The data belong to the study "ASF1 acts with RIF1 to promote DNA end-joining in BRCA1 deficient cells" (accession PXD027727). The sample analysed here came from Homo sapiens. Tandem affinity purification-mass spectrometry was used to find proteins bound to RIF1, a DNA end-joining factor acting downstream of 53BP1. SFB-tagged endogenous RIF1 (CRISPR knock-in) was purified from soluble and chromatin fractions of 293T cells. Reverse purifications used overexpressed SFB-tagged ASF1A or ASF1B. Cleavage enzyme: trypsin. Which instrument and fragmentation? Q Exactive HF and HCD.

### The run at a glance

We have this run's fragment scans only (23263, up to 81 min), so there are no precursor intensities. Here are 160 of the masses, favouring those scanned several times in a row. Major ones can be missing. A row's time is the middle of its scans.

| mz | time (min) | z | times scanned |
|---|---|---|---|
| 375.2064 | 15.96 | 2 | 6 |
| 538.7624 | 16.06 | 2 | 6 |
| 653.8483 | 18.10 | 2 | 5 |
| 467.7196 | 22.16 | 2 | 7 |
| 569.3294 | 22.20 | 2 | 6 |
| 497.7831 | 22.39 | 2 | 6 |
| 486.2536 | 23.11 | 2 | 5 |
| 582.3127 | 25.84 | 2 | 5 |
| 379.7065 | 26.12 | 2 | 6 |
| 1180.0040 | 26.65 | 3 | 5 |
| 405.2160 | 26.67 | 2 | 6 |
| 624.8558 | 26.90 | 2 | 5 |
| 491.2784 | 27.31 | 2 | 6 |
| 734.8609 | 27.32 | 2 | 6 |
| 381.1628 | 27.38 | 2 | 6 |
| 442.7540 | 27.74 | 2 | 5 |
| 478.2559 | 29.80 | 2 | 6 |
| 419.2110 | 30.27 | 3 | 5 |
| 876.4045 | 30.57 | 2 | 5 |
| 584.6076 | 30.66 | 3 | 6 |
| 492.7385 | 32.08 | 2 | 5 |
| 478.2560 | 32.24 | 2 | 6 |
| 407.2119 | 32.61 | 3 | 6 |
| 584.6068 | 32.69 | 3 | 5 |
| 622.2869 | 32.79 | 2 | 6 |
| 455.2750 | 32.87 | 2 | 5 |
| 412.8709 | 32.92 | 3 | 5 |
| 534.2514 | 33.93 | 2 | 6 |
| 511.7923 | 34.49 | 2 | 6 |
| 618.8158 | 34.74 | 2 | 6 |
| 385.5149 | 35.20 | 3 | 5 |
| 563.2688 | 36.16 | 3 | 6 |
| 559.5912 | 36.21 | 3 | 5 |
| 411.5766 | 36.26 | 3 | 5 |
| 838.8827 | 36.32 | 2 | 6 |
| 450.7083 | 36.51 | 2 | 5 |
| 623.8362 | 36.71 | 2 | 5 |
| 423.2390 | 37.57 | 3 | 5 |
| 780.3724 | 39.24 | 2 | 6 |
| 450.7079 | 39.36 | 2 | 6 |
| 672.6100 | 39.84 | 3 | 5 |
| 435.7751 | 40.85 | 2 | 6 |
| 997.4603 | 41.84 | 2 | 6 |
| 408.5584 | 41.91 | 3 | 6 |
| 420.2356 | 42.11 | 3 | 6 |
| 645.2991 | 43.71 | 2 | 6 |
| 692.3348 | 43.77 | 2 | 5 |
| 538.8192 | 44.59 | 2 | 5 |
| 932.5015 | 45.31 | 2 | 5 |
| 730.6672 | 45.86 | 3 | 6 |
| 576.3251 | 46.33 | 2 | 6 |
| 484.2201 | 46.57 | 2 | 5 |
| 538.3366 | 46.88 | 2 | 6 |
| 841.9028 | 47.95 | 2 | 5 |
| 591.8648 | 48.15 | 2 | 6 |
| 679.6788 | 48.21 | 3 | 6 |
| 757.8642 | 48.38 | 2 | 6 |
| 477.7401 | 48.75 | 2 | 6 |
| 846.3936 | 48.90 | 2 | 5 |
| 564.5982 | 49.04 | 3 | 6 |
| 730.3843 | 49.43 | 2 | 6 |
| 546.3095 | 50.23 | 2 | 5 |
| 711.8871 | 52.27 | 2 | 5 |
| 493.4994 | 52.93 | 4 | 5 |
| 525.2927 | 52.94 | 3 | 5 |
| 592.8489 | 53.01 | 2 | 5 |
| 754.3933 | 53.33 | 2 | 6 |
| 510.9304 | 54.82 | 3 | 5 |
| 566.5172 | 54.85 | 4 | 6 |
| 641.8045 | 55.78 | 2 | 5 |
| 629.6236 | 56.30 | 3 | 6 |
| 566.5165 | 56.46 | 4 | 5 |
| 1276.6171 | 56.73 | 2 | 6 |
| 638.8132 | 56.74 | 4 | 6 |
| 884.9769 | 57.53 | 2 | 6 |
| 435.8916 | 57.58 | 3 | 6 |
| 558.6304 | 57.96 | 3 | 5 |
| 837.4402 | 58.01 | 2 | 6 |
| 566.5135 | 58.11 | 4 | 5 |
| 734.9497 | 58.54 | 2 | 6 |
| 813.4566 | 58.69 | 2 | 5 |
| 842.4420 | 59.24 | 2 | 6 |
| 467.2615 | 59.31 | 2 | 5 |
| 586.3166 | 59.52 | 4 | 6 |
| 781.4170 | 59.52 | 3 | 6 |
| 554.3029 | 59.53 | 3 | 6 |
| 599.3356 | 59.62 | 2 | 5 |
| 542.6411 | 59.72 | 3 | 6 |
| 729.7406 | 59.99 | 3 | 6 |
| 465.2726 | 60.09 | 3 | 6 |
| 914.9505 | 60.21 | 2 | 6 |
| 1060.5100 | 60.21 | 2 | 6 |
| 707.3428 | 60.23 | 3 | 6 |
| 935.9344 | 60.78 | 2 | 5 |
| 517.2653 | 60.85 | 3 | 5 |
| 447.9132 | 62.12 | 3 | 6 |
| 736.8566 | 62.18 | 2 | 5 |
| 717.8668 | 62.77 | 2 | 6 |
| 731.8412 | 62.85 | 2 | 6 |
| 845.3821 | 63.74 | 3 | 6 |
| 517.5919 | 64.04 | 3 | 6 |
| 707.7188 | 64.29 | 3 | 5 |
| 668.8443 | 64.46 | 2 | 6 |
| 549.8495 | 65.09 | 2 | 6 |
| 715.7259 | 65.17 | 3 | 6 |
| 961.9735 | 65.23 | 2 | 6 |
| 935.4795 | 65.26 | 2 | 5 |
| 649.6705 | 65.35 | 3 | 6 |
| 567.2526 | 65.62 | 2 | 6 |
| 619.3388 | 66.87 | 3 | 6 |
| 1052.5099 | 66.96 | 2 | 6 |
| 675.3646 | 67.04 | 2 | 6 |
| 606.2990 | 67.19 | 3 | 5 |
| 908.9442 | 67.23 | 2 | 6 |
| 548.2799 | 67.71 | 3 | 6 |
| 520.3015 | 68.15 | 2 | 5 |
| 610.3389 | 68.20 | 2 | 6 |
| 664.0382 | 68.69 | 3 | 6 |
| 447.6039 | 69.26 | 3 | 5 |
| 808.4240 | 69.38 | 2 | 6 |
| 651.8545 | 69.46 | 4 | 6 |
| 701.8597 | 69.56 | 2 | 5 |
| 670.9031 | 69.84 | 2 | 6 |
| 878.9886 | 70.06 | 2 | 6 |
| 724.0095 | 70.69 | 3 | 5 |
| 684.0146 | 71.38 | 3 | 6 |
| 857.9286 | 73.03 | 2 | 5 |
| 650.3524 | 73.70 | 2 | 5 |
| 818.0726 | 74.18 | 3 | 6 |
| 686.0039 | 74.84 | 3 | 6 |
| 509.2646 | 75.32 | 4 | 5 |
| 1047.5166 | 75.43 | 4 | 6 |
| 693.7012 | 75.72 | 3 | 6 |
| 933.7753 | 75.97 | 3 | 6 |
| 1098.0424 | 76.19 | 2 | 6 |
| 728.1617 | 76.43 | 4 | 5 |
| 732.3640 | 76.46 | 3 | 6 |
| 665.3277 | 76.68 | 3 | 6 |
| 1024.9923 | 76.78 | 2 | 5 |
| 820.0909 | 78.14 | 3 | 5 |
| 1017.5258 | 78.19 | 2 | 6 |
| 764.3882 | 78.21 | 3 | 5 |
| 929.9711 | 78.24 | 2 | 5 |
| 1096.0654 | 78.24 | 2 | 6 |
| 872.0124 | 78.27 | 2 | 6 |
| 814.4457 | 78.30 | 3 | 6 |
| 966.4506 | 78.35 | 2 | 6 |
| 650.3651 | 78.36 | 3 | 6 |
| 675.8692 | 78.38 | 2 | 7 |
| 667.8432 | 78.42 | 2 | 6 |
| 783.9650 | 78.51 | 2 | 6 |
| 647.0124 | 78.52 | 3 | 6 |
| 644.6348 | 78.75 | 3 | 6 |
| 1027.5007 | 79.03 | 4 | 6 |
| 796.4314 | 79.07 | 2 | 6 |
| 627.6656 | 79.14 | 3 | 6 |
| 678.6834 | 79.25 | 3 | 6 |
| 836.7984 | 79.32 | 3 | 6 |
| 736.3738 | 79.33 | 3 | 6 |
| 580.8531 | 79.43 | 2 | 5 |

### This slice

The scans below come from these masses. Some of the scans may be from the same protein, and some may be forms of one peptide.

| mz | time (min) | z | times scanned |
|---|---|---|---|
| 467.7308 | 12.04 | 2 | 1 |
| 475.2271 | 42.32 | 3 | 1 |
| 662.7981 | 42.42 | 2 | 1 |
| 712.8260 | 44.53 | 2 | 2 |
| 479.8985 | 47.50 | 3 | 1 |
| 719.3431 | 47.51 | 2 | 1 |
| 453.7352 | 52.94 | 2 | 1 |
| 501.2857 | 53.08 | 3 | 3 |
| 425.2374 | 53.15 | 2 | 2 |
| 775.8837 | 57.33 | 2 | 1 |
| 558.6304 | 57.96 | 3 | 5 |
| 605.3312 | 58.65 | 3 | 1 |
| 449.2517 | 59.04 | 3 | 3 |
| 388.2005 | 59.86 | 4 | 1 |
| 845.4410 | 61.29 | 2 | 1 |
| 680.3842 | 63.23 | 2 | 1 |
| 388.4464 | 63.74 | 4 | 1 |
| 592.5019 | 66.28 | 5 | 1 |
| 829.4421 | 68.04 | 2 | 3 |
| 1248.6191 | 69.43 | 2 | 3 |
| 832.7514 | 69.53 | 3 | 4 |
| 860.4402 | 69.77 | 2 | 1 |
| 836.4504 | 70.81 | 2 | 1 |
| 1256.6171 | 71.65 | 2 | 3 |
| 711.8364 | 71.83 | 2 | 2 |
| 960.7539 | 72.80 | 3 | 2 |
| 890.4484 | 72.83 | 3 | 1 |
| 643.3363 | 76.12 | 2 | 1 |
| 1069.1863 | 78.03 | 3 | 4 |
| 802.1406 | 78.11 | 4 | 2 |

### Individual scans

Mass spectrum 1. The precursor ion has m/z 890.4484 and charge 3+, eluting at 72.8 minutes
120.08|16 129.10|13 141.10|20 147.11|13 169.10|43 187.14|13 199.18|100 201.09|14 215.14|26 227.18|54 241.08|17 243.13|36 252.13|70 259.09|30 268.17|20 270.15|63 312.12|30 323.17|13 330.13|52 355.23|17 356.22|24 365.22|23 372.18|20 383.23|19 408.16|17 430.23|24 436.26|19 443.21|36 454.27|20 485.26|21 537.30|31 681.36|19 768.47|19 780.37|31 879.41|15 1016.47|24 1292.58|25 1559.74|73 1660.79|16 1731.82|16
Assignments: 147.11: y1 +K, 879.41: y7, 1016.47: y8 +H, 1292.58: y10 +FE, 1559.74: y13 +PAV, 780.37: y13^2, 1660.79: y14 +T, 1731.82: y15 +A, 227.18: b2 +II, 356.22: b3 +E, 485.26: b4 +E, 129.10: y1-H2O, 199.18: a2, 252.13: int(PAT-H2O), 268.17: int(PAV), 270.15: int(PAT), 312.12: int(EEA-H2O), 330.13: int(EEA), 372.18: int(IEE), 383.23: int(PATI), 443.21: int(IEEA), 454.27: int(PATIA), 120.08: imm. F
Top candidate: IIEEAPATIATPAVFEHMEQC[+71.0371]AVK, probability 90%

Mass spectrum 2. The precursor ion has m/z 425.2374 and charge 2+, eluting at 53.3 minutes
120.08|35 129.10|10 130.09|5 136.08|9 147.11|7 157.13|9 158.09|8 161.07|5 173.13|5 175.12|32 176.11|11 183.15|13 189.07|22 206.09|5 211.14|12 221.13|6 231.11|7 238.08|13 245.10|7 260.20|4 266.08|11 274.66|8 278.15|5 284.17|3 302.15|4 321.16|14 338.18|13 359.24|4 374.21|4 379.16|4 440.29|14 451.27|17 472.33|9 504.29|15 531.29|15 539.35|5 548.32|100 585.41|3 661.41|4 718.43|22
Assignments: 175.12: y1 +R, 338.18: y2 +Y, 451.27: y3 +L, 548.32: y4 +P, 274.66: y4^2, 661.41: y5 +I, 718.43: y6 +G, 189.07: b2 +MG, 302.15: b3 +I, 158.09: y1-NH3, 321.16: y2-NH3, 531.29: y4-NH3, 161.07: a2, 183.15: int(IP-CO), 211.14: int(IP), 374.21: int(PLY), 136.08: imm. Y
Top candidate: MGIPLYR, probability 99%

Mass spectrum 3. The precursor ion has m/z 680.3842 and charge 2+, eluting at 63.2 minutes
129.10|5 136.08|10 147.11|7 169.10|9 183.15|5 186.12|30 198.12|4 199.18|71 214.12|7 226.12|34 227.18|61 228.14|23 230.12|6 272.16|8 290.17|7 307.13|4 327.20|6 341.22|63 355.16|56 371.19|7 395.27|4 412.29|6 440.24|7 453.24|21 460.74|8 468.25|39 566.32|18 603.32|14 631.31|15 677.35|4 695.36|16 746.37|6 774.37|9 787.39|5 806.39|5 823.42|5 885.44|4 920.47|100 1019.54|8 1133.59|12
Assignments: 147.11: y1 +K, 290.17: y2 +E(me), 453.24: y3 +Y, 566.32: y4 +L, 695.36: y5 +E, 823.42: y6 +Q, 920.47: y7 +P, 460.74: y7^2, 1019.54: y8 +V, 1133.59: y9 +N, 227.18: b2 +IL, 341.22: b3 +N, 129.10: y1-H2O, 272.16: y2-H2O, 677.35: y5-H2O, 806.39: y6-NH3, 199.18: a2, 186.12: int(NV-CO), 198.12: int(PQ-CO), 214.12: int(NV), 226.12: int(PQ), 228.14: int(LN), 307.13: int(YE(me)), 327.20: int(LNV), 355.16: int(PQE), 371.19: int(QEL), 468.25: int(PQEL), 631.31: int(PQELY), 774.37: int(PQELYE(me)), 136.08: imm. Y
Top candidate: ILNVPQELYE(me)K, probability 90%

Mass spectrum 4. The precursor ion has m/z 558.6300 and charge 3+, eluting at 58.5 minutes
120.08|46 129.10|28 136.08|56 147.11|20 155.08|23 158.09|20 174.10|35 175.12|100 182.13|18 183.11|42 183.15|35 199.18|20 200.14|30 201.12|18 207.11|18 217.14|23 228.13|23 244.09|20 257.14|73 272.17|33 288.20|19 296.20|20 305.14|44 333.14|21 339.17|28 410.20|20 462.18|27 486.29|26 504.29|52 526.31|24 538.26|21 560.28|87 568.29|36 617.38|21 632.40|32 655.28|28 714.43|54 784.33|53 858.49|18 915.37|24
Assignments: 175.12: y1 +R, 568.29: y4 +FVM(ox), 228.13: b2 +QV, 158.09: y1-NH3, 504.29: y4-CH4SO, 617.38: y5-CH4SO, 714.43: y6-CH4SO, 858.49: y8-CH4SO, 339.17: b3-NH3, 410.20: b4-NH3, 538.26: b5-H2O, 200.14: a2, 120.08: imm. F
Top candidate: QVQAEVPGSPIFVM(ox)R, probability 60%

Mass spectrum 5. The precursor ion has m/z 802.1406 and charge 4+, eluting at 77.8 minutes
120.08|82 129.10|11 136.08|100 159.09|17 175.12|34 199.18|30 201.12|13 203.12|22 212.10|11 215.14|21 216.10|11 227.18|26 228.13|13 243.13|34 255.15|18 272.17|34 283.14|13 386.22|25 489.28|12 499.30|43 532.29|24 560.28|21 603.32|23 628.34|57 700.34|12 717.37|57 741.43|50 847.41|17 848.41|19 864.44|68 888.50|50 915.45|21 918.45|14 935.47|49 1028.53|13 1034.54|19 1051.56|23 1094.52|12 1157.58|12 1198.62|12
Assignments: 175.12: y1 +R, 272.17: y2 +P, 386.22: y3 +N, 499.30: y4 +L, 628.34: y5 +E, 741.43: y6 +L, 888.50: y7 +F, 1051.56: y8 +Y, 1198.62: y9 +F, 1094.52: b11, 255.15: y2-NH3, 1034.54: y8-NH3, 848.41: b9-H2O, 203.12: a2, 201.12: int(TV), 212.10: int(NP), 215.14: int(LE-CO), 216.10: int(SQ), 228.13: int(LN), 243.13: int(LE), 120.08: imm. F, 136.08: imm. Y
Top candidate: MVGYVSAGTVEYLYSQDGSFYFLELNPR, probability 90%

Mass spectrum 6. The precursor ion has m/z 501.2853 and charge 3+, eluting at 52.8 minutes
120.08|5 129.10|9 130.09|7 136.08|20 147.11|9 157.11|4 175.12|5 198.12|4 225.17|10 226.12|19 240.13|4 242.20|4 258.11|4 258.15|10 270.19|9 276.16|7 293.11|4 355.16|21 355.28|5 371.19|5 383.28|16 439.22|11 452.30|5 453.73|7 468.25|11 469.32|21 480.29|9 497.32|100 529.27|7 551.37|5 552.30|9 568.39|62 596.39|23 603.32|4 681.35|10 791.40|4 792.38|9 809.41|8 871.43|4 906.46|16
Assignments: 147.11: y1 +K, 276.16: y2 +E, 439.22: y3 +Y, 552.30: y4 +L, 681.35: y5 +E, 809.41: y6 +Q, 906.46: y7 +P, 453.73: y7^2, 270.19: b2 +RI, 383.28: b3 +L, 497.32: b4 +N, 596.39: b5 +V, 129.10: y1-H2O, 130.09: y1-NH3, 258.15: y2-H2O, 791.40: y6-H2O, 792.38: y6-NH3, 480.29: b4-NH3, 242.20: a2, 355.28: a3, 469.32: a4, 568.39: a5, 198.12: int(PQ-CO), 226.12: int(PQ), 258.11: int(QE), 293.11: int(YE), 355.16: int(PQE), 371.19: int(QEL), 468.25: int(PQEL), 136.08: imm. Y
Top candidate: RILNVPQELYEK, probability 99%

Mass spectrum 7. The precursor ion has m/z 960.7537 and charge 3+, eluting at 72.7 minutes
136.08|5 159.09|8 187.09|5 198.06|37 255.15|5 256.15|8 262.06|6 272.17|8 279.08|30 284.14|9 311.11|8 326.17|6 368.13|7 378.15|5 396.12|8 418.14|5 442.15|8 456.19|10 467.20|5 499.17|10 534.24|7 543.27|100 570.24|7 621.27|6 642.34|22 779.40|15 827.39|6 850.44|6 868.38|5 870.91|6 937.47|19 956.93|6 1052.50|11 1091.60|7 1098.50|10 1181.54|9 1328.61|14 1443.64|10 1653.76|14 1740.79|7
Assignments: 272.17: y2 +PR, 543.27: y4 +PC[+71.0371], 642.34: y5 +V, 779.40: y6 +H, 850.44: y7 +A, 937.47: y8 +S, 1052.50: y9 +D, 1181.54: y10 +E, 1328.61: y11 +F, 1443.64: y12 +D, 1653.76: y14 +PI, 827.39: y14^2, 1740.79: y15 +S, 870.91: y15^2, 956.93: y17^2 +GD, 1098.50: y19^2 +PW, 279.08: b2 +MM[+15.9949], 442.15: b3 +Y, 499.17: b4 +G, 255.15: y2-NH3, 378.15: b3-CH4SO, 534.24: b5-CH4SO, 621.27: b6-CH4SO, 256.15: int(PW-CO), 284.14: int(PW), 311.11: int(M[+15.9949]Y), 326.17: int(PID), 368.13: int(M[+15.9949]YG), 456.19: int(PWGD), 467.20: int(M[+15.9949]YGV), 136.08: imm. Y, 159.09: imm. W
Top candidate: MM[+15.9949]YGVSPWGDSPIDFEDSAHVPC[+71.0371]PR, probability 60% / M[+15.9949]MYGVSPWGDSPIDFEDSAHVPC[+71.0371]PR, probability 25%
Too few site-determining ions to place the modification firmly.

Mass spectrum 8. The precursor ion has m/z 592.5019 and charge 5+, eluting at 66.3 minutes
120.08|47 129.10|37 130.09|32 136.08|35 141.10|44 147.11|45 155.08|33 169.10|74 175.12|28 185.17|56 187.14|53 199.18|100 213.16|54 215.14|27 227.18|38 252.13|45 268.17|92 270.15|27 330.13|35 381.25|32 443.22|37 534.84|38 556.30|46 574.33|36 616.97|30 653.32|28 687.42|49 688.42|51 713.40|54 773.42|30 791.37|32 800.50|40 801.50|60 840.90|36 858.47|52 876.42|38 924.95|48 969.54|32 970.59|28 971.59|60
Assignments: 147.11: y1 +K, 653.32: y11^2, 791.37: y13^2 +FE, 840.90: y14^2 +V, 876.42: y15^2 +A, 924.95: y16^2 +P, 616.97: y16^3, 227.18: b2 +II, 556.30: b5 +EEA, 129.10: y1-H2O, 130.09: y1-NH3, 199.18: a2, 252.13: int(PAT-H2O), 268.17: int(PAV), 270.15: int(PAT), 330.13: int(EEA), 120.08: imm. F
Top candidate: IIEEAPATIATPAVFEHMEQC[+47.9847]AVKLAK, probability 35%

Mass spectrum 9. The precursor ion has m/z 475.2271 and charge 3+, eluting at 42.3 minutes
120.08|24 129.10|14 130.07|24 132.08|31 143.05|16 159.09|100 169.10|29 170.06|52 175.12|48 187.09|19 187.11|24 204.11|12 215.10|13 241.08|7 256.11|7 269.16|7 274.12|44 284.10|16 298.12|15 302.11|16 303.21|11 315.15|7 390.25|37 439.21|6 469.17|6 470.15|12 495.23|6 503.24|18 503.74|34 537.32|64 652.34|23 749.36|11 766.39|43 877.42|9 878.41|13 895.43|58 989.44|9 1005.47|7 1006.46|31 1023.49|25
Assignments: 175.12: y1 +R, 303.21: y2 +K, 390.25: y3 +S, 537.32: y4 +F, 269.16: y4^2, 652.34: y5 +D, 766.39: y6 +N, 895.43: y7 +E, 1023.49: y8 +Q, 215.10: b2 +VD, 749.36: y6-NH3, 877.42: y7-H2O, 439.21: y7-H2O^2, 1005.47: y8-H2O, 1006.46: y8-NH3, 503.24: y8-H2O^2, 503.74: y8-NH3^2, 187.11: a2, 274.12: int(DW-CO), 302.11: int(DW), 315.15: int(WQ), 120.08: imm. F, 159.09: imm. W
Top candidate: VDWQENDFSKR, probability 99%

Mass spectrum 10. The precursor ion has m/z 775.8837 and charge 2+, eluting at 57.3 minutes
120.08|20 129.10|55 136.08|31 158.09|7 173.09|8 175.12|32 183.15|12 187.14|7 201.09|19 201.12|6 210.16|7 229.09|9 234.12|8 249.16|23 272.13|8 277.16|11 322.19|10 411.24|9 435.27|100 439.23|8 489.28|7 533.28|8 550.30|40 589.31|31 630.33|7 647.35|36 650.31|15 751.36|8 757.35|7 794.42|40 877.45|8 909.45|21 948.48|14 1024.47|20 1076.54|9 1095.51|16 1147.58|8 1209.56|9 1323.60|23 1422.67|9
Assignments: 175.12: y1 +R, 322.19: y2 +F, 435.27: y3 +L, 550.30: y4 +N(deam), 647.35: y5 +P, 794.42: y6 +F, 909.45: y7 +D, 1024.47: y8 +D, 1095.51: y9 +A, 1209.56: y10 +N, 1323.60: y11 +N, 1422.67: y12 +V, 757.35: b7, 158.09: y1-NH3, 533.28: y4-NH3, 630.33: y5-NH3, 210.16: b2-H2O, 439.23: b4-NH3, 229.09: int(NN), 120.08: imm. F
Top candidate: KVNNADDFPN(deam)LFR, probability 98%

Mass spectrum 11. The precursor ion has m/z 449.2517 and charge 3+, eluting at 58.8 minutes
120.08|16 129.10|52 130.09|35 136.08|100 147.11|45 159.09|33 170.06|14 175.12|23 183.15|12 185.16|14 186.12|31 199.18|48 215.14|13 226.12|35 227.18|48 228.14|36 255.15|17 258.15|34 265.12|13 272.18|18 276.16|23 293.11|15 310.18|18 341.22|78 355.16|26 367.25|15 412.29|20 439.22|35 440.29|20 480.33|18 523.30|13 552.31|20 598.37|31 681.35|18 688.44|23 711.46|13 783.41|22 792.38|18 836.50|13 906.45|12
Relative to scan 3, the neutral mass is about 14.02 Da lighter. Shared peaks include scan 3's b2, b3 and y1. Moved by the same mass: scan 3's y2 to 276.16, y3 to 439.22, y4 to 552.31, y5 to 681.35, y7 to 906.45.
Assignments: 147.11: y1 +K, 276.16: y2 +E, 439.22: y3 +Y, 552.31: y4 +L, 681.35: y5 +E, 906.45: y7 +PQ, 227.18: b2 +IL, 341.22: b3 +N, 440.29: b4 +V, 129.10: y1-H2O, 130.09: y1-NH3, 258.15: y2-H2O, 792.38: y6-NH3, 199.18: a2, 412.29: a4, 226.12: int(PQ), 228.14: int(LN), 265.12: int(YE-CO), 293.11: int(YE), 355.16: int(PQE), 136.08: imm. Y
Top candidate: ILNVPQELYEK, probability 99%

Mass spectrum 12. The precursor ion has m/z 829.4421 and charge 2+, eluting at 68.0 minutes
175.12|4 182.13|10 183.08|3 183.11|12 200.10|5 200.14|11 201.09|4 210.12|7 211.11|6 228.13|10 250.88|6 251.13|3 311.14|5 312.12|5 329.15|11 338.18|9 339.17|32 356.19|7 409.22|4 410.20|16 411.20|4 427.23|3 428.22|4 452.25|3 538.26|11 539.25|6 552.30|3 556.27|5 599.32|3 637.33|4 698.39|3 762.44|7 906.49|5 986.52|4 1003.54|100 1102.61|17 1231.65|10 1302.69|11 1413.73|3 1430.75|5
Assignments: 175.12: y1 +R, 552.30: y4 +FVM, 762.44: y6 +PI, 906.49: y8 +GS, 1003.54: y9 +P, 1102.61: y10 +V, 1231.65: y11 +E, 1302.69: y12 +A, 1430.75: y13 +Q, 228.13: b2 +QV, 356.19: b3 +Q, 427.23: b4 +A, 556.27: b5 +E, 986.52: y9-NH3, 1413.73: y13-NH3, 210.12: b2-H2O, 211.11: b2-NH3, 338.18: b3-H2O, 339.17: b3-NH3, 409.22: b4-H2O, 410.20: b4-NH3, 538.26: b5-H2O, 637.33: b6-H2O, 200.14: a2, 183.08: int(AE-H2O), 200.10: int(QA), 201.09: int(AE), 311.14: int(QAE-H2O), 329.15: int(QAE), 428.22: int(VQAE), 452.25: int(PGSPI), 599.32: int(PGSPIF)
Top candidate: QVQAEVPGSPIFVMR, probability 99%

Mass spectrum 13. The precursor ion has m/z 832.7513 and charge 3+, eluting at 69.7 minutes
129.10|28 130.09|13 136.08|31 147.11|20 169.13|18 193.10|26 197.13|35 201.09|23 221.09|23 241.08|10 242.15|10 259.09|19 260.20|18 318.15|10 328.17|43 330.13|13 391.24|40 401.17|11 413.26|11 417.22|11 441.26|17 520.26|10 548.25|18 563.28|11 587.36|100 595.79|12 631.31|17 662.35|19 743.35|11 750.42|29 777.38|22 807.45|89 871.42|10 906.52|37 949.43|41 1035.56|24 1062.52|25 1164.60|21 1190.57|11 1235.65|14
Assignments: 147.11: y1 +K, 260.20: y2 +I, 391.24: y3 +M, 587.36: y5 +PV, 750.42: y6 +Y, 807.45: y7 +G, 906.52: y8 +V, 1035.56: y9 +E, 1164.60: y10 +E, 1235.65: y11 +A, 221.09: b2 +GY, 563.28: b5 +VKD, 662.35: b6 +V, 777.38: b7 +D, 949.43: b9 +DG, 1062.52: b10 +L, 1190.57: b11 +Q, 595.79: b11^2, 631.31: b12^2 +A, 129.10: y1-H2O, 130.09: y1-NH3, 193.10: a2, 169.13: int(PV-CO), 197.13: int(PV), 201.09: int(AE), 241.08: int(EE-H2O), 242.15: int(LQ), 259.09: int(EE), 318.15: int(GYP), 328.17: int(PVM), 330.13: int(DVD), 401.17: int(DDGL), 417.22: int(VGYP), 441.26: int(PVMI), 136.08: imm. Y
Top candidate: GYVKDVDDGLQAAEEVGYPVMIK, probability 99%

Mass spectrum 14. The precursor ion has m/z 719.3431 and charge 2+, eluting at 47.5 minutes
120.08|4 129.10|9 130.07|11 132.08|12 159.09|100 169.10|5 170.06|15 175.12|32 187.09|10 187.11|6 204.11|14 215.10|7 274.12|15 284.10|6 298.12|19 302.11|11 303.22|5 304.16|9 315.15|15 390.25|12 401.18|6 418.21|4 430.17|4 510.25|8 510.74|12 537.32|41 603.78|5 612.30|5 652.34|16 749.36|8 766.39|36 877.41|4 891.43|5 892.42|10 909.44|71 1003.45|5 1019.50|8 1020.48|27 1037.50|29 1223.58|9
Compared with scan 9, this peptide measures about 14.01 Da heavier. Recurring here: scan 9's b2, y1, y2, y3, y4, y5 and y6. Shifted by that mass: scan 9's y7 to 909.44, y8 to 1037.50.
Assignments: 175.12: y1 +R, 303.22: y2 +K, 390.25: y3 +S, 537.32: y4 +F, 652.34: y5 +D, 766.39: y6 +N, 909.44: y7 +E(me), 1037.50: y8 +Q, 1223.58: y9 +W, 612.30: y9^2, 215.10: b2 +VD, 401.18: b3 +W, 749.36: y6-NH3, 891.43: y7-H2O, 892.42: y7-NH3, 1019.50: y8-H2O, 1020.48: y8-NH3, 510.25: y8-H2O^2, 510.74: y8-NH3^2, 603.78: y9-NH3^2, 187.11: a2, 274.12: int(DW-CO), 302.11: int(DW), 315.15: int(WQ), 430.17: int(DWQ), 120.08: imm. F, 159.09: imm. W
Top candidate: VDWQE(me)NDFSKR, probability 90%

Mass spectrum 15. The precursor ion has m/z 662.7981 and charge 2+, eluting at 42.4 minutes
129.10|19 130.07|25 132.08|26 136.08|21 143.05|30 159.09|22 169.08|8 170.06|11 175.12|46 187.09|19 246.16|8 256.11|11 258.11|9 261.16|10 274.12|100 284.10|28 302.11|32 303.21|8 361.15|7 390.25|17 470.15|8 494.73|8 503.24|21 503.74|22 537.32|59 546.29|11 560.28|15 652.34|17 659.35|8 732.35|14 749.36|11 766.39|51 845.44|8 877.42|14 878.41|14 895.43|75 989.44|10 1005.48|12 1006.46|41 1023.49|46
Compared with scan 9, the neutral mass is about 99.08 Da lighter. The peaks in common include scan 9's y1, y2, y3, y4, y5, y6, y7 and y8.
Assignments: 175.12: y1 +R, 303.21: y2 +K, 390.25: y3 +S, 537.32: y4 +F, 652.34: y5 +D, 766.39: y6 +N, 895.43: y7 +E, 1023.49: y8 +Q, 302.11: b2 +DW, 749.36: y6-NH3, 877.42: y7-H2O, 1005.48: y8-H2O, 1006.46: y8-NH3, 503.24: y8-H2O^2, 503.74: y8-NH3^2, 284.10: b2-H2O, 274.12: a2, 258.11: int(QE), 159.09: imm. W
Top candidate: DWQENDFSKR, probability 99%

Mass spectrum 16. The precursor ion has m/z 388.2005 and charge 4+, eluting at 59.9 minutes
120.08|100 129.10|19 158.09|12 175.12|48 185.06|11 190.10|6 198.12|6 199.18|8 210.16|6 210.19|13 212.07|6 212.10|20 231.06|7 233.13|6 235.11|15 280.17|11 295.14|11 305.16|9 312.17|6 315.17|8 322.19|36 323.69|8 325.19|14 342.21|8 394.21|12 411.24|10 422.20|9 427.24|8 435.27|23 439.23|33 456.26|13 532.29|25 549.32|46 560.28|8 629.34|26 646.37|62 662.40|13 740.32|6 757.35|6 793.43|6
Compared with scan 10, this peptide measures about 0.98 Da lighter. Recurring here: scan 10's b7, y1, y2 and y3. Shifted by that mass: scan 10's y4 to 549.32, y5 to 646.37, y6 to 793.43.
Assignments: 175.12: y1 +R, 322.19: y2 +F, 435.27: y3 +L, 549.32: y4 +N, 646.37: y5 +P, 323.69: y5^2, 793.43: y6 +F, 342.21: b3 +KVN, 456.26: b4 +N, 757.35: b7 +ADD, 158.09: y1-NH3, 305.16: y2-NH3, 532.29: y4-NH3, 629.34: y5-NH3, 315.17: y5-NH3^2, 210.16: b2-H2O, 325.19: b3-NH3, 439.23: b4-NH3, 740.32: b7-NH3, 212.10: int(PN), 231.06: int(DD), 120.08: imm. F
Top candidate: KVNNADDFPNLFR, probability 99%

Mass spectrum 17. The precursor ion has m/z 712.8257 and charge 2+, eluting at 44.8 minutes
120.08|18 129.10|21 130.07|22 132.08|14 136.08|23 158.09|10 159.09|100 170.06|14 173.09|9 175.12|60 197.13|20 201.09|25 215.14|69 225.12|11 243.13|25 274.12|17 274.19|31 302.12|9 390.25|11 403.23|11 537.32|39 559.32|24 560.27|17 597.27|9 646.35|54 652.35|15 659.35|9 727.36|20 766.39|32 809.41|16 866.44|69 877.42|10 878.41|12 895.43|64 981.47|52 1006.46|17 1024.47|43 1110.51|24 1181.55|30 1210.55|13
Relative to scan 9, this peptide measures about 0.98 Da heavier. Shared peaks include that scan's y1, y3, y4, y5, y6 and y7. Moved by the same mass: that scan's y8 to 1024.47.
Assignments: 175.12: y1 +R, 390.25: y3 +SK, 537.32: y4 +F, 652.35: y5 +D, 766.39: y6 +N, 895.43: y7 +E, 1024.47: y8 +Q(deam), 1210.55: y9 +W, 158.09: y1-NH3, 877.42: y7-H2O, 878.41: y7-NH3, 1006.46: y8-H2O, 597.27: y9-NH3^2, 274.12: int(DW-CO), 302.12: int(DW), 120.08: imm. F, 159.09: imm. W
Top candidate: VDWQ(deam)ENDFSKR, probability 99%

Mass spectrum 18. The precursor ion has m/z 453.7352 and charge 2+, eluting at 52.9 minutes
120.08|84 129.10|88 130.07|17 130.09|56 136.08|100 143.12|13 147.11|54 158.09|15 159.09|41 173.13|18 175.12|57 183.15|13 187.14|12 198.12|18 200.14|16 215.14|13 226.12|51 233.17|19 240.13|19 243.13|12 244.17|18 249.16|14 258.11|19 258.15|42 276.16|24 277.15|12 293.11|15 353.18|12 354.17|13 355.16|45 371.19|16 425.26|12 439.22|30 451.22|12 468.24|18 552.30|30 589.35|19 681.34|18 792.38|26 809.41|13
Against scan 11, the neutral mass is about 439.28 Da lighter. The peaks in common include scan 11's y1, y2, y3, y4 and y5.
Assignments: 147.11: y1 +K, 276.16: y2 +E, 439.22: y3 +Y, 552.30: y4 +L, 681.34: y5 +E, 809.41: y6 +Q, 226.12: b2 +PQ, 355.16: b3 +E, 468.24: b4 +L, 129.10: y1-H2O, 130.09: y1-NH3, 258.15: y2-H2O, 792.38: y6-NH3, 451.22: b4-NH3, 198.12: a2, 215.14: int(EL-CO), 243.13: int(EL), 249.16: int(LY-CO), 258.11: int(QE), 277.15: int(LY), 293.11: int(YE), 353.18: int(QEL-H2O), 371.19: int(QEL), 136.08: imm. Y
Top candidate: PQELYEK, probability 99%

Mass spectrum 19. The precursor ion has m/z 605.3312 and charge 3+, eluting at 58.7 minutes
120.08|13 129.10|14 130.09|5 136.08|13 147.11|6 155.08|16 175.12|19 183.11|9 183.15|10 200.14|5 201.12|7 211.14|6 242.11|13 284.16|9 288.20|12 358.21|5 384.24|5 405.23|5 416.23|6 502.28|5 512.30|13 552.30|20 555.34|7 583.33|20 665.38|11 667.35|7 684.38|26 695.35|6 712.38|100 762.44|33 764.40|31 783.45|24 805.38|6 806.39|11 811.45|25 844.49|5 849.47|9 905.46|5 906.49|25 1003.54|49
Relative to scan 12, the neutral mass is about 156.10 Da heavier. Shared peaks include that scan's y1, y4, y6, y8 and y9. Moved by the same mass: that scan's b2 to 384.24 (b3 here), b3 to 512.30 (b4 here), b4 to 583.33 (b5 here), b5 to 712.38 (b6 here).
Assignments: 175.12: y1 +R, 405.23: y3 +VM, 552.30: y4 +F, 665.38: y5 +I, 762.44: y6 +P, 849.47: y7 +S, 906.49: y8 +G, 1003.54: y9 +P, 502.28: y9^2, 384.24: b3 +RQV, 512.30: b4 +Q, 583.33: b5 +A, 712.38: b6 +E, 811.45: b7 +V, 416.23: y7-H2O^2, 695.35: b6-NH3, 555.34: a5, 684.38: a6, 783.45: a7, 155.08: int(PG), 183.15: int(PI-CO), 211.14: int(PI), 242.11: int(PGS), 358.21: int(PIF), 120.08: imm. F
Top candidate: RQVQAEVPGSPIFVMR, probability 99%

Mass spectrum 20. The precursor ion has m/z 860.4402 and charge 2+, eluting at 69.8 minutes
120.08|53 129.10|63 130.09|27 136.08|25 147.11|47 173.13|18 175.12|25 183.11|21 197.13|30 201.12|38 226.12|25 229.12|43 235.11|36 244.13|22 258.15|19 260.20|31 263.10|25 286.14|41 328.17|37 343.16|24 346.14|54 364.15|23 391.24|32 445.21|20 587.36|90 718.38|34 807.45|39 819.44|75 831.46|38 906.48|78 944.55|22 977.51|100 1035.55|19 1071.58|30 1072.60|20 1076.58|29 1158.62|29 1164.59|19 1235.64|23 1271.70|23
Against scan 13, this peptide measures about 776.37 Da lighter. Shared peaks include that scan's y1, y2, y3, y5, y7, y9, y10 and y11.
Assignments: 147.11: y1 +K, 260.20: y2 +I, 391.24: y3 +M, 587.36: y5 +PV, 807.45: y7 +GY, 1035.55: y9 +EV, 1164.59: y10 +E, 1235.64: y11 +A, 286.14: b3 +DGL, 129.10: y1-H2O, 130.09: y1-NH3, 258.15: a3, 328.17: int(PVM), 136.08: imm. Y
Top candidate: DGLQAAEEVGYPVMIK, probability 98%

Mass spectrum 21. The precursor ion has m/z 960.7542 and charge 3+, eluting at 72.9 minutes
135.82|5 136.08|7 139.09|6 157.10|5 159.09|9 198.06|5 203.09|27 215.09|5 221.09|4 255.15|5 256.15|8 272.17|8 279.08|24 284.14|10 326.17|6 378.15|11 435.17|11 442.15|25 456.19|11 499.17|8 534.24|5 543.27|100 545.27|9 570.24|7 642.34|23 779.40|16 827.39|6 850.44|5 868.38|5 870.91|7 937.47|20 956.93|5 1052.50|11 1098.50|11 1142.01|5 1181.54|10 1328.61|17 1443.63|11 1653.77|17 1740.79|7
Assignments: 272.17: y2 +PR, 543.27: y4 +PC[+71.0371], 642.34: y5 +V, 779.40: y6 +H, 850.44: y7 +A, 937.47: y8 +S, 1052.50: y9 +D, 1181.54: y10 +E, 1328.61: y11 +F, 1443.63: y12 +D, 1653.77: y14 +PI, 827.39: y14^2, 870.91: y15^2 +S, 956.93: y17^2 +GD, 1098.50: y19^2 +PW, 1142.01: y20^2 +S, 279.08: b2 +M[+15.9949]M, 442.15: b3 +Y, 499.17: b4 +G, 255.15: y2-NH3, 215.09: b2-CH4SO, 378.15: b3-CH4SO, 435.17: b4-CH4SO, 534.24: b5-CH4SO, 157.10: int(GV), 221.09: int(YG), 256.15: int(PW-CO), 284.14: int(PW), 326.17: int(PID), 456.19: int(PWGD), 136.08: imm. Y, 159.09: imm. W
Top candidate: M[+15.9949]MYGVSPWGDSPIDFEDSAHVPC[+71.0371]PR, probability 50% / MM[+15.9949]YGVSPWGDSPIDFEDSAHVPC[+71.0371]PR, probability 40%
Too few site-determining ions to place the modification firmly.

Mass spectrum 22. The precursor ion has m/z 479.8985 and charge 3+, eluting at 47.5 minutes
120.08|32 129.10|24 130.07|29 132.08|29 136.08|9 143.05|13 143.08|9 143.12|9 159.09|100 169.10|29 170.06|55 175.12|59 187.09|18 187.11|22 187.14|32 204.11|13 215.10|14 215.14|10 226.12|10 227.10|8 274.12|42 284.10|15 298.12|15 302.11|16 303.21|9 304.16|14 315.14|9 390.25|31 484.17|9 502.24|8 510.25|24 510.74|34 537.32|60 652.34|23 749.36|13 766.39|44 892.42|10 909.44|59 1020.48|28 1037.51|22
Same neutral mass as scan 14, at another charge and at about the same time. Recurring here: scan 14's y1, y2, y3, y4, y5, y6, y7 and y8.
Assignments: 175.12: y1 +R, 303.21: y2 +K, 390.25: y3 +S, 537.32: y4 +F, 652.34: y5 +D, 766.39: y6 +N, 909.44: y7 +E(me), 1037.51: y8 +Q, 215.10: b2 +VD, 749.36: y6-NH3, 892.42: y7-NH3, 1020.48: y8-NH3, 510.25: y8-H2O^2, 510.74: y8-NH3^2, 187.11: a2, 274.12: int(DW-CO), 302.11: int(DW), 315.14: int(WQ), 120.08: imm. F, 159.09: imm. W
Top candidate: VDWQE(me)NDFSKR, probability 90%

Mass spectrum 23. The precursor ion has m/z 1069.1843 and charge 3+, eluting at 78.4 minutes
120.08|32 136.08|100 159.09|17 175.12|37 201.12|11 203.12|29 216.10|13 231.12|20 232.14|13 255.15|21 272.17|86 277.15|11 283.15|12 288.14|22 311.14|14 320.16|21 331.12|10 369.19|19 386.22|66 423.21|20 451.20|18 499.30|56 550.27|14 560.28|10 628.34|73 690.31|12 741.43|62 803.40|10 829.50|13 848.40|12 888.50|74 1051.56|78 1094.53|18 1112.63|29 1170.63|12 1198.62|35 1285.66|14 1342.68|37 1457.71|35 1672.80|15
The same neutral mass as scan 5, at another charge. Shared peaks include scan 5's y2, y3, y4, y5, y6, y7, y8 and y9.
Assignments: 175.12: y1 +R, 272.17: y2 +P, 386.22: y3 +N, 499.30: y4 +L, 628.34: y5 +E, 741.43: y6 +L, 888.50: y7 +F, 1051.56: y8 +Y, 1198.62: y9 +F, 1285.66: y10 +S, 1342.68: y11 +G, 1457.71: y12 +D, 1672.80: y14 +SQ, 231.12: b2 +MV, 288.14: b3 +G, 451.20: b4 +Y, 550.27: b5 +V, 1094.53: b11, 255.15: y2-NH3, 369.19: y3-NH3, 848.40: b9-H2O, 203.12: a2, 423.21: a4, 201.12: int(TV), 216.10: int(SQ), 277.15: int(YL), 283.15: int(FY-CO), 311.14: int(FY), 320.16: int(VGY), 331.12: int(SQD), 120.08: imm. F, 136.08: imm. Y
Top candidate: MVGYVSAGTVEYLYSQDGSFYFLELNPR, probability 99%

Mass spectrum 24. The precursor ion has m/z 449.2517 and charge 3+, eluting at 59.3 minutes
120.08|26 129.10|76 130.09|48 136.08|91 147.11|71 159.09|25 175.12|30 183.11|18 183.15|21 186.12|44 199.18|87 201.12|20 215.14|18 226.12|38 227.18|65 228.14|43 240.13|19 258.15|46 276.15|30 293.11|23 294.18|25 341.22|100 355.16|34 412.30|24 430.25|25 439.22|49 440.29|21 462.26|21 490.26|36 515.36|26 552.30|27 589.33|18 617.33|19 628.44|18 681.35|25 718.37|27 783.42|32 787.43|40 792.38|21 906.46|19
Same precursor as scan 11. The peaks in common include scan 11's b3, b4, y1, y2, y3, y4, y5 and y7.
Assignments: 147.11: y1 +K, 276.15: y2 +E, 439.22: y3 +Y, 552.30: y4 +L, 681.35: y5 +E, 906.46: y7 +PQ, 227.18: b2 +IL, 341.22: b3 +N, 440.29: b4 +V, 129.10: y1-H2O, 130.09: y1-NH3, 258.15: y2-H2O, 792.38: y6-NH3, 199.18: a2, 412.30: a4, 226.12: int(PQ), 228.14: int(LN), 293.11: int(YE), 355.16: int(PQE), 136.08: imm. Y
Top candidate: ILNVPQELYEK, probability 99%

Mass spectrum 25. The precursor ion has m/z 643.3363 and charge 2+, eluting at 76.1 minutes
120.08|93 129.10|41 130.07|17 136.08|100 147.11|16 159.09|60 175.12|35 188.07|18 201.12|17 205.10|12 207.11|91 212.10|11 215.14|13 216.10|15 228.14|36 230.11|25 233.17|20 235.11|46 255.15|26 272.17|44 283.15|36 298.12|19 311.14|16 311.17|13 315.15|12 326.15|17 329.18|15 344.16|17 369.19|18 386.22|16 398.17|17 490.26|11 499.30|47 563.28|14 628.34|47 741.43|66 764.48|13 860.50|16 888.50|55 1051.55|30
Relative to scan 23, the neutral mass is about 1919.87 Da lighter. The peaks in common include scan 23's y1, y2, y3, y4, y5, y6 and y7.
Assignments: 175.12: y1 +R, 272.17: y2 +P, 386.22: y3 +N, 499.30: y4 +L, 628.34: y5 +E, 741.43: y6 +L, 888.50: y7 +F, 235.11: b2 +SF, 398.17: b3 +Y, 255.15: y2-NH3, 369.19: y3-NH3, 207.11: a2, 212.10: int(NP), 228.14: int(LN), 283.15: int(FY-CO), 311.14: int(FY), 120.08: imm. F, 136.08: imm. Y
Top candidate: SFYFLELNPR, probability 99%

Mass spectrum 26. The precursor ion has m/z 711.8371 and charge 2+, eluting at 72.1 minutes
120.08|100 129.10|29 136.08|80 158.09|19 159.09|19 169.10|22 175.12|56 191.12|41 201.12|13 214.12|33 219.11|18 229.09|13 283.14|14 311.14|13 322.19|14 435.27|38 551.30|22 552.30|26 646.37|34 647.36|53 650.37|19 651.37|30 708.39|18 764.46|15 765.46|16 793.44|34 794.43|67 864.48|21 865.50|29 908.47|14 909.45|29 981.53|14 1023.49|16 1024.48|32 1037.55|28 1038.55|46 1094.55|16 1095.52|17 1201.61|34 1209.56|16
Relative to scan 10, the neutral mass is about 128.09 Da lighter. The peaks in common include scan 10's y2, y3, y5, y6, y7, y8, y9 and y10.
Assignments: 175.12: y1 +R, 322.19: y2 +F, 435.27: y3 +L, 647.36: y5 +PN(deam), 794.43: y6 +F, 909.45: y7 +D, 1024.48: y8 +D, 1095.52: y9 +A, 1209.56: y10 +N, 214.12: b2 +VN, 158.09: y1-NH3, 311.14: b3-NH3, 229.09: int(NN), 120.08: imm. F
Top candidate: VNNADDFPN(deam)LFR, probability 98%

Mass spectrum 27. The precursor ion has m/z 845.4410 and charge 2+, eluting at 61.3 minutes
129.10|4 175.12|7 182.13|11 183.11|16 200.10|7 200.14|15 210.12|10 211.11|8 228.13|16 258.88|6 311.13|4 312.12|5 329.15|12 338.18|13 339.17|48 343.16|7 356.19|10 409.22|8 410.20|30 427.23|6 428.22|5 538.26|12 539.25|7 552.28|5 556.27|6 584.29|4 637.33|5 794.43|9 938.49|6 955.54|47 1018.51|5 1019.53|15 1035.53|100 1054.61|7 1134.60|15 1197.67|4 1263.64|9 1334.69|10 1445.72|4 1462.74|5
Relative to scan 12, this peptide measures about 32.00 Da heavier. Shared peaks include scan 12's b2, b3, b4, b5 and y1. Moved by the same mass: that scan's y4 to 584.29, y6 to 794.43, y8 to 938.49, y9 to 1035.53, y10 to 1134.60.
Assignments: 175.12: y1 +R, 584.29: y4 +FVM(diox), 794.43: y6 +PI, 938.49: y8 +GS, 1035.53: y9 +P, 1134.60: y10 +V, 1263.64: y11 +E, 1334.69: y12 +A, 1462.74: y13 +Q, 228.13: b2 +QV, 356.19: b3 +Q, 427.23: b4 +A, 556.27: b5 +E, 1018.51: y9-NH3, 1445.72: y13-NH3, 210.12: b2-H2O, 211.11: b2-NH3, 338.18: b3-H2O, 339.17: b3-NH3, 409.22: b4-H2O, 410.20: b4-NH3, 538.26: b5-H2O, 539.25: b5-NH3, 637.33: b6-H2O, 200.14: a2, 200.10: int(QA), 311.13: int(QAE-H2O), 329.15: int(QAE), 428.22: int(VQAE)
Top candidate: QVQAEVPGSPIFVM(diox)R, probability 85%

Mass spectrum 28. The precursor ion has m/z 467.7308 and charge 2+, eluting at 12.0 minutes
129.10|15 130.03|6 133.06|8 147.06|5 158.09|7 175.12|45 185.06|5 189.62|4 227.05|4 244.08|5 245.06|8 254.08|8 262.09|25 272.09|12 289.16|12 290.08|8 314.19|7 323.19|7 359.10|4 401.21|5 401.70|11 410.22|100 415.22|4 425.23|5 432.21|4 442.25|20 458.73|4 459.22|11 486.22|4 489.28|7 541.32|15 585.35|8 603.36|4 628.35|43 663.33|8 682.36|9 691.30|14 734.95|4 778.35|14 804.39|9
Assignments: 175.12: y1 +R, 323.19: y5^2, 410.22: y6^2 +C[+71.0371], 290.08: b2 +DC[+71.0371], 158.09: y1-NH3, 314.19: y2-NH3, 442.25: y3-NH3, 541.32: y4-NH3, 628.35: y5-NH3, 401.21: y6-H2O^2, 401.70: y6-NH3^2, 359.10: b3-H2O, 262.09: a2, 458.73: precursor-H2O^2, 459.22: precursor-NH3^2
Top candidate: DC[+71.0371]SVQRR, probability 90%

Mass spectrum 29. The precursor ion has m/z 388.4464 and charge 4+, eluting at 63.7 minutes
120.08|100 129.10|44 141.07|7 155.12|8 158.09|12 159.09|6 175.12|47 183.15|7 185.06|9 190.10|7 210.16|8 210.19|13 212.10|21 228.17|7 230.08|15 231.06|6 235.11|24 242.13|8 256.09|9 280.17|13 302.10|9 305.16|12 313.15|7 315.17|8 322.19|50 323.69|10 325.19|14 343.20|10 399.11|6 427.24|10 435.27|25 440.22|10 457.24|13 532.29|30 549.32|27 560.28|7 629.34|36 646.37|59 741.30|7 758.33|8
Same neutral mass as scan 10, in a different charge state, but 6 min later. A modification may sit on another residue here, which would move the fragments between the two sites. The peaks in common include scan 10's y1, y2 and y3.
Assignments: 175.12: y1 +R, 322.19: y2 +F, 435.27: y3 +L, 549.32: y4 +N, 646.37: y5 +P, 323.69: y5^2, 228.17: b2 +KV, 343.20: b3 +N(deam), 457.24: b4 +N, 758.33: b7 +ADD, 158.09: y1-NH3, 305.16: y2-NH3, 532.29: y4-NH3, 629.34: y5-NH3, 315.17: y5-NH3^2, 210.16: b2-H2O, 325.19: b3-H2O, 440.22: b4-NH3, 313.15: b6-H2O^2, 741.30: b7-NH3, 212.10: int(PN), 230.08: int(N(deam)N), 231.06: int(DD), 302.10: int(ADD), 120.08: imm. F
Top candidate: KVN(deam)NADDFPNLFR, probability 70% / KVNN(deam)ADDFPNLFR, probability 30%
Too few site-determining ions to place the modification firmly.

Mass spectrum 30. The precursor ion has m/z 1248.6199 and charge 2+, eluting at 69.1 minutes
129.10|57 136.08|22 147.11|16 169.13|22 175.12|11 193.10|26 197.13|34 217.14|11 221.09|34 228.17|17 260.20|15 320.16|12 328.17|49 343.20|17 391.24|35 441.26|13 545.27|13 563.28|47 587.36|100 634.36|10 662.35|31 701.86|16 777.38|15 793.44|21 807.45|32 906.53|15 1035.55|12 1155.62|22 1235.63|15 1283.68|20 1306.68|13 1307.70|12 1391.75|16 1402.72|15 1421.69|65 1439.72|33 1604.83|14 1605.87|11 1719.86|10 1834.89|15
Same neutral mass as scan 13, at another charge. Shared peaks include scan 13's b7, y1, y2, y3, y5, y7, y9 and y11.
Assignments: 147.11: y1 +K, 260.20: y2 +I, 391.24: y3 +M, 587.36: y5 +PV, 807.45: y7 +GY, 1035.55: y9 +EV, 1235.63: y11 +AE, 1306.68: y12 +A, 1604.83: y15 +GLQ, 1719.86: y16 +D, 1834.89: y17 +D, 221.09: b2 +GY, 320.16: b3 +V, 563.28: b5 +KD, 662.35: b6 +V, 777.38: b7 +D, 129.10: y1-H2O, 545.27: b5-H2O, 193.10: a2, 169.13: int(PV-CO), 197.13: int(PV), 228.17: int(VK), 328.17: int(PVM), 343.20: int(VKD), 441.26: int(PVMI), 136.08: imm. Y
Top candidate: GYVKDVDDGLQAAEEVGYPVMIK, probability 99%

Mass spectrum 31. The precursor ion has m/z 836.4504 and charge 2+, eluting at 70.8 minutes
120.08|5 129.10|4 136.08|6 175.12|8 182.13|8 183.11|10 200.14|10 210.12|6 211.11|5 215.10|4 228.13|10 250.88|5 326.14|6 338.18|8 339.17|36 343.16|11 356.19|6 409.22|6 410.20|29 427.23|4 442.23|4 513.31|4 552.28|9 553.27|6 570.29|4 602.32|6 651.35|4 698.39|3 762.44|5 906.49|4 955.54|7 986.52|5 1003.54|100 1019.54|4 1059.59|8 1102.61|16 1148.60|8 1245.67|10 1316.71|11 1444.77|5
Against scan 12, this peptide measures about 14.02 Da heavier. The peaks in common include scan 12's b2, b3, b4, y1, y6, y8, y9 and y10. Shifted by that mass: that scan's b5 to 570.29, y11 to 1245.67, y12 to 1316.71, y13 to 1444.77.
Assignments: 175.12: y1 +R, 762.44: y6, 906.49: y8 +GS, 1003.54: y9 +P, 1102.61: y10 +V, 1245.67: y11 +E(me), 1316.71: y12 +A, 1444.77: y13 +Q, 228.13: b2 +QV, 356.19: b3 +Q, 427.23: b4 +A, 570.29: b5 +E(me), 986.52: y9-NH3, 210.12: b2-H2O, 211.11: b2-NH3, 338.18: b3-H2O, 339.17: b3-NH3, 409.22: b4-H2O, 410.20: b4-NH3, 552.28: b5-H2O, 553.27: b5-NH3, 651.35: b6-H2O, 200.14: a2, 215.10: int(AE(me)), 343.16: int(QAE(me)), 442.23: int(VQAE(me)), 120.08: imm. F
Top candidate: QVQAE(me)VPGSPIFVMR, probability 90%

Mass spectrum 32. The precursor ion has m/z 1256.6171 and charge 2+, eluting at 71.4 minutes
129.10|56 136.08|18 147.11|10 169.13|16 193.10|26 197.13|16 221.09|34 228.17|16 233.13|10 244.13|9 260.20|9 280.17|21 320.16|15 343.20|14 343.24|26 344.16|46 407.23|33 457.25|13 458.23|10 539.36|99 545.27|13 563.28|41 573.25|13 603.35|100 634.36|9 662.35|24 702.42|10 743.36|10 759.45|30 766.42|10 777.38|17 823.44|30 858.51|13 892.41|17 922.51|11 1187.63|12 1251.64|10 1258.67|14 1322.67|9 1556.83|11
Relative to scan 13, this peptide measures about 15.99 Da heavier. Shared peaks include scan 13's b2, b5, b6, b7, y1 and y2. Shifted by that mass: scan 13's y3 to 407.23, y5 to 603.35, y6 to 766.42, y7 to 823.44, y8 to 922.51.
Assignments: 147.11: y1 +K, 260.20: y2 +I, 407.23: y3 +M(ox), 603.35: y5 +PV, 766.42: y6 +Y, 823.44: y7 +G, 922.51: y8 +V, 1251.64: y11 +AEE, 1322.67: y12 +A, 221.09: b2 +GY, 320.16: b3 +V, 563.28: b5 +KD, 662.35: b6 +V, 777.38: b7 +D, 892.41: b8 +D, 129.10: y1-H2O, 343.24: y3-CH4SO, 539.36: y5-CH4SO, 702.42: y6-CH4SO, 759.45: y7-CH4SO, 858.51: y8-CH4SO, 1187.63: y11-CH4SO, 1258.67: y12-CH4SO, 1556.83: y15-CH4SO, 545.27: b5-H2O, 193.10: a2, 634.36: a6, 169.13: int(PV-CO), 197.13: int(PV), 228.17: int(VK), 244.13: int(KD), 343.20: int(VKD), 344.16: int(PVM(ox)), 457.25: int(PVM(ox)I), 458.23: int(KDVD), 136.08: imm. Y
Top candidate: GYVKDVDDGLQAAEEVGYPVM(ox)IK, probability 99%

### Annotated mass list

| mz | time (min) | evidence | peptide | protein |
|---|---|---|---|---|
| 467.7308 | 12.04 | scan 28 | DC[+71.0371]SVQRR | ACACA (or a close relative) |
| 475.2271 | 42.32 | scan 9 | VDWQENDFSKR | ACACA |
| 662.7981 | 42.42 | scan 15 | DWQENDFSKR | ACACA |
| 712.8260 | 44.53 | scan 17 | VDWQ(deam)ENDFSKR | ACACA |
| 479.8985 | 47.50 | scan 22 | VDWQE(me)NDFSKR | ACACA |
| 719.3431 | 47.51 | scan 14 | VDWQE(me)NDFSKR | ACACA |
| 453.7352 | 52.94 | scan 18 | PQELYEK | ACACA |
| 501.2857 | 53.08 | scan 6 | RILNVPQELYEK | ACACA |
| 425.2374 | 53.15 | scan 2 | MGIPLYR | ACACA |
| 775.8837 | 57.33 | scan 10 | KVNNADDFPN(deam)LFR | ACACA |
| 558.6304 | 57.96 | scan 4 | QVQAEVPGSPIFVM(ox)R (uncertain) | ACACA, if the peptide is right |
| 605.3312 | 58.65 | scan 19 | RQVQAEVPGSPIFVMR | ACACA |
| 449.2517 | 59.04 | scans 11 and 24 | ILNVPQELYEK | ACACA |
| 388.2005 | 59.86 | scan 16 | KVNNADDFPNLFR | ACACA |
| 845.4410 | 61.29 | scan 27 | QVQAEVPGSPIFVM(diox)R | ACACA |
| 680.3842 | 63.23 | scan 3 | ILNVPQELYE(me)K | ACACA |
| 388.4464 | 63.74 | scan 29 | KVN(deam)NADDFPNLFR (site uncertain) | ACACA |
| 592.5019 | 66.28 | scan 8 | IIEEAPATIATPAVFEHMEQC[+47.9847]AVKLAK (only a guess) | ACACA, if the peptide is right |
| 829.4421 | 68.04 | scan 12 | QVQAEVPGSPIFVMR | ACACA |
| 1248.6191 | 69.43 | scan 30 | GYVKDVDDGLQAAEEVGYPVMIK | ACACA |
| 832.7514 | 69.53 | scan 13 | GYVKDVDDGLQAAEEVGYPVMIK | ACACA |
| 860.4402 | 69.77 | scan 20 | DGLQAAEEVGYPVMIK | ACACA |
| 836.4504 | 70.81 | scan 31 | QVQAE(me)VPGSPIFVMR | ACACA |
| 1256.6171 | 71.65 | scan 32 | GYVKDVDDGLQAAEEVGYPVM(ox)IK | ACACA |
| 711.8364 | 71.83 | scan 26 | VNNADDFPN(deam)LFR | ACACA |
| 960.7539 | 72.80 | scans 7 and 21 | MM[+15.9949]YGVSPWGDSPIDFEDSAHVPC[+71.0371]PR (site uncertain) | ACACA |
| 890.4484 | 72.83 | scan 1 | IIEEAPATIATPAVFEHMEQC[+71.0371]AVK | ACACA |
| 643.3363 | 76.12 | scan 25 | SFYFLELNPR | ACACA |
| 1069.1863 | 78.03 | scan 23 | MVGYVSAGTVEYLYSQDGSFYFLELNPR | ACACA |
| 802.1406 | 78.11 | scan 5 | MVGYVSAGTVEYLYSQDGSFYFLELNPR | ACACA |

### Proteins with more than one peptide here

- Scans 1, 2, 3, 5, 6, 7, 9, 10, 11, 12, 13, 14, 15, 16, 17, 18, 19, 20, 21, 22, 23, 24, 25, 26, 27, 28, 29, 30, 31 and 32: 17 peptides of Acetyl-CoA carboxylase 1 (ACACA, Q13085). These scans cover residues 267-311, 323-350, 377-383, 387-410, 414-441, 466-472 and 478-502 of its 2346 residues. 1 of the peptides could also come from a close relative. Scans 4 and 8 may belong here too.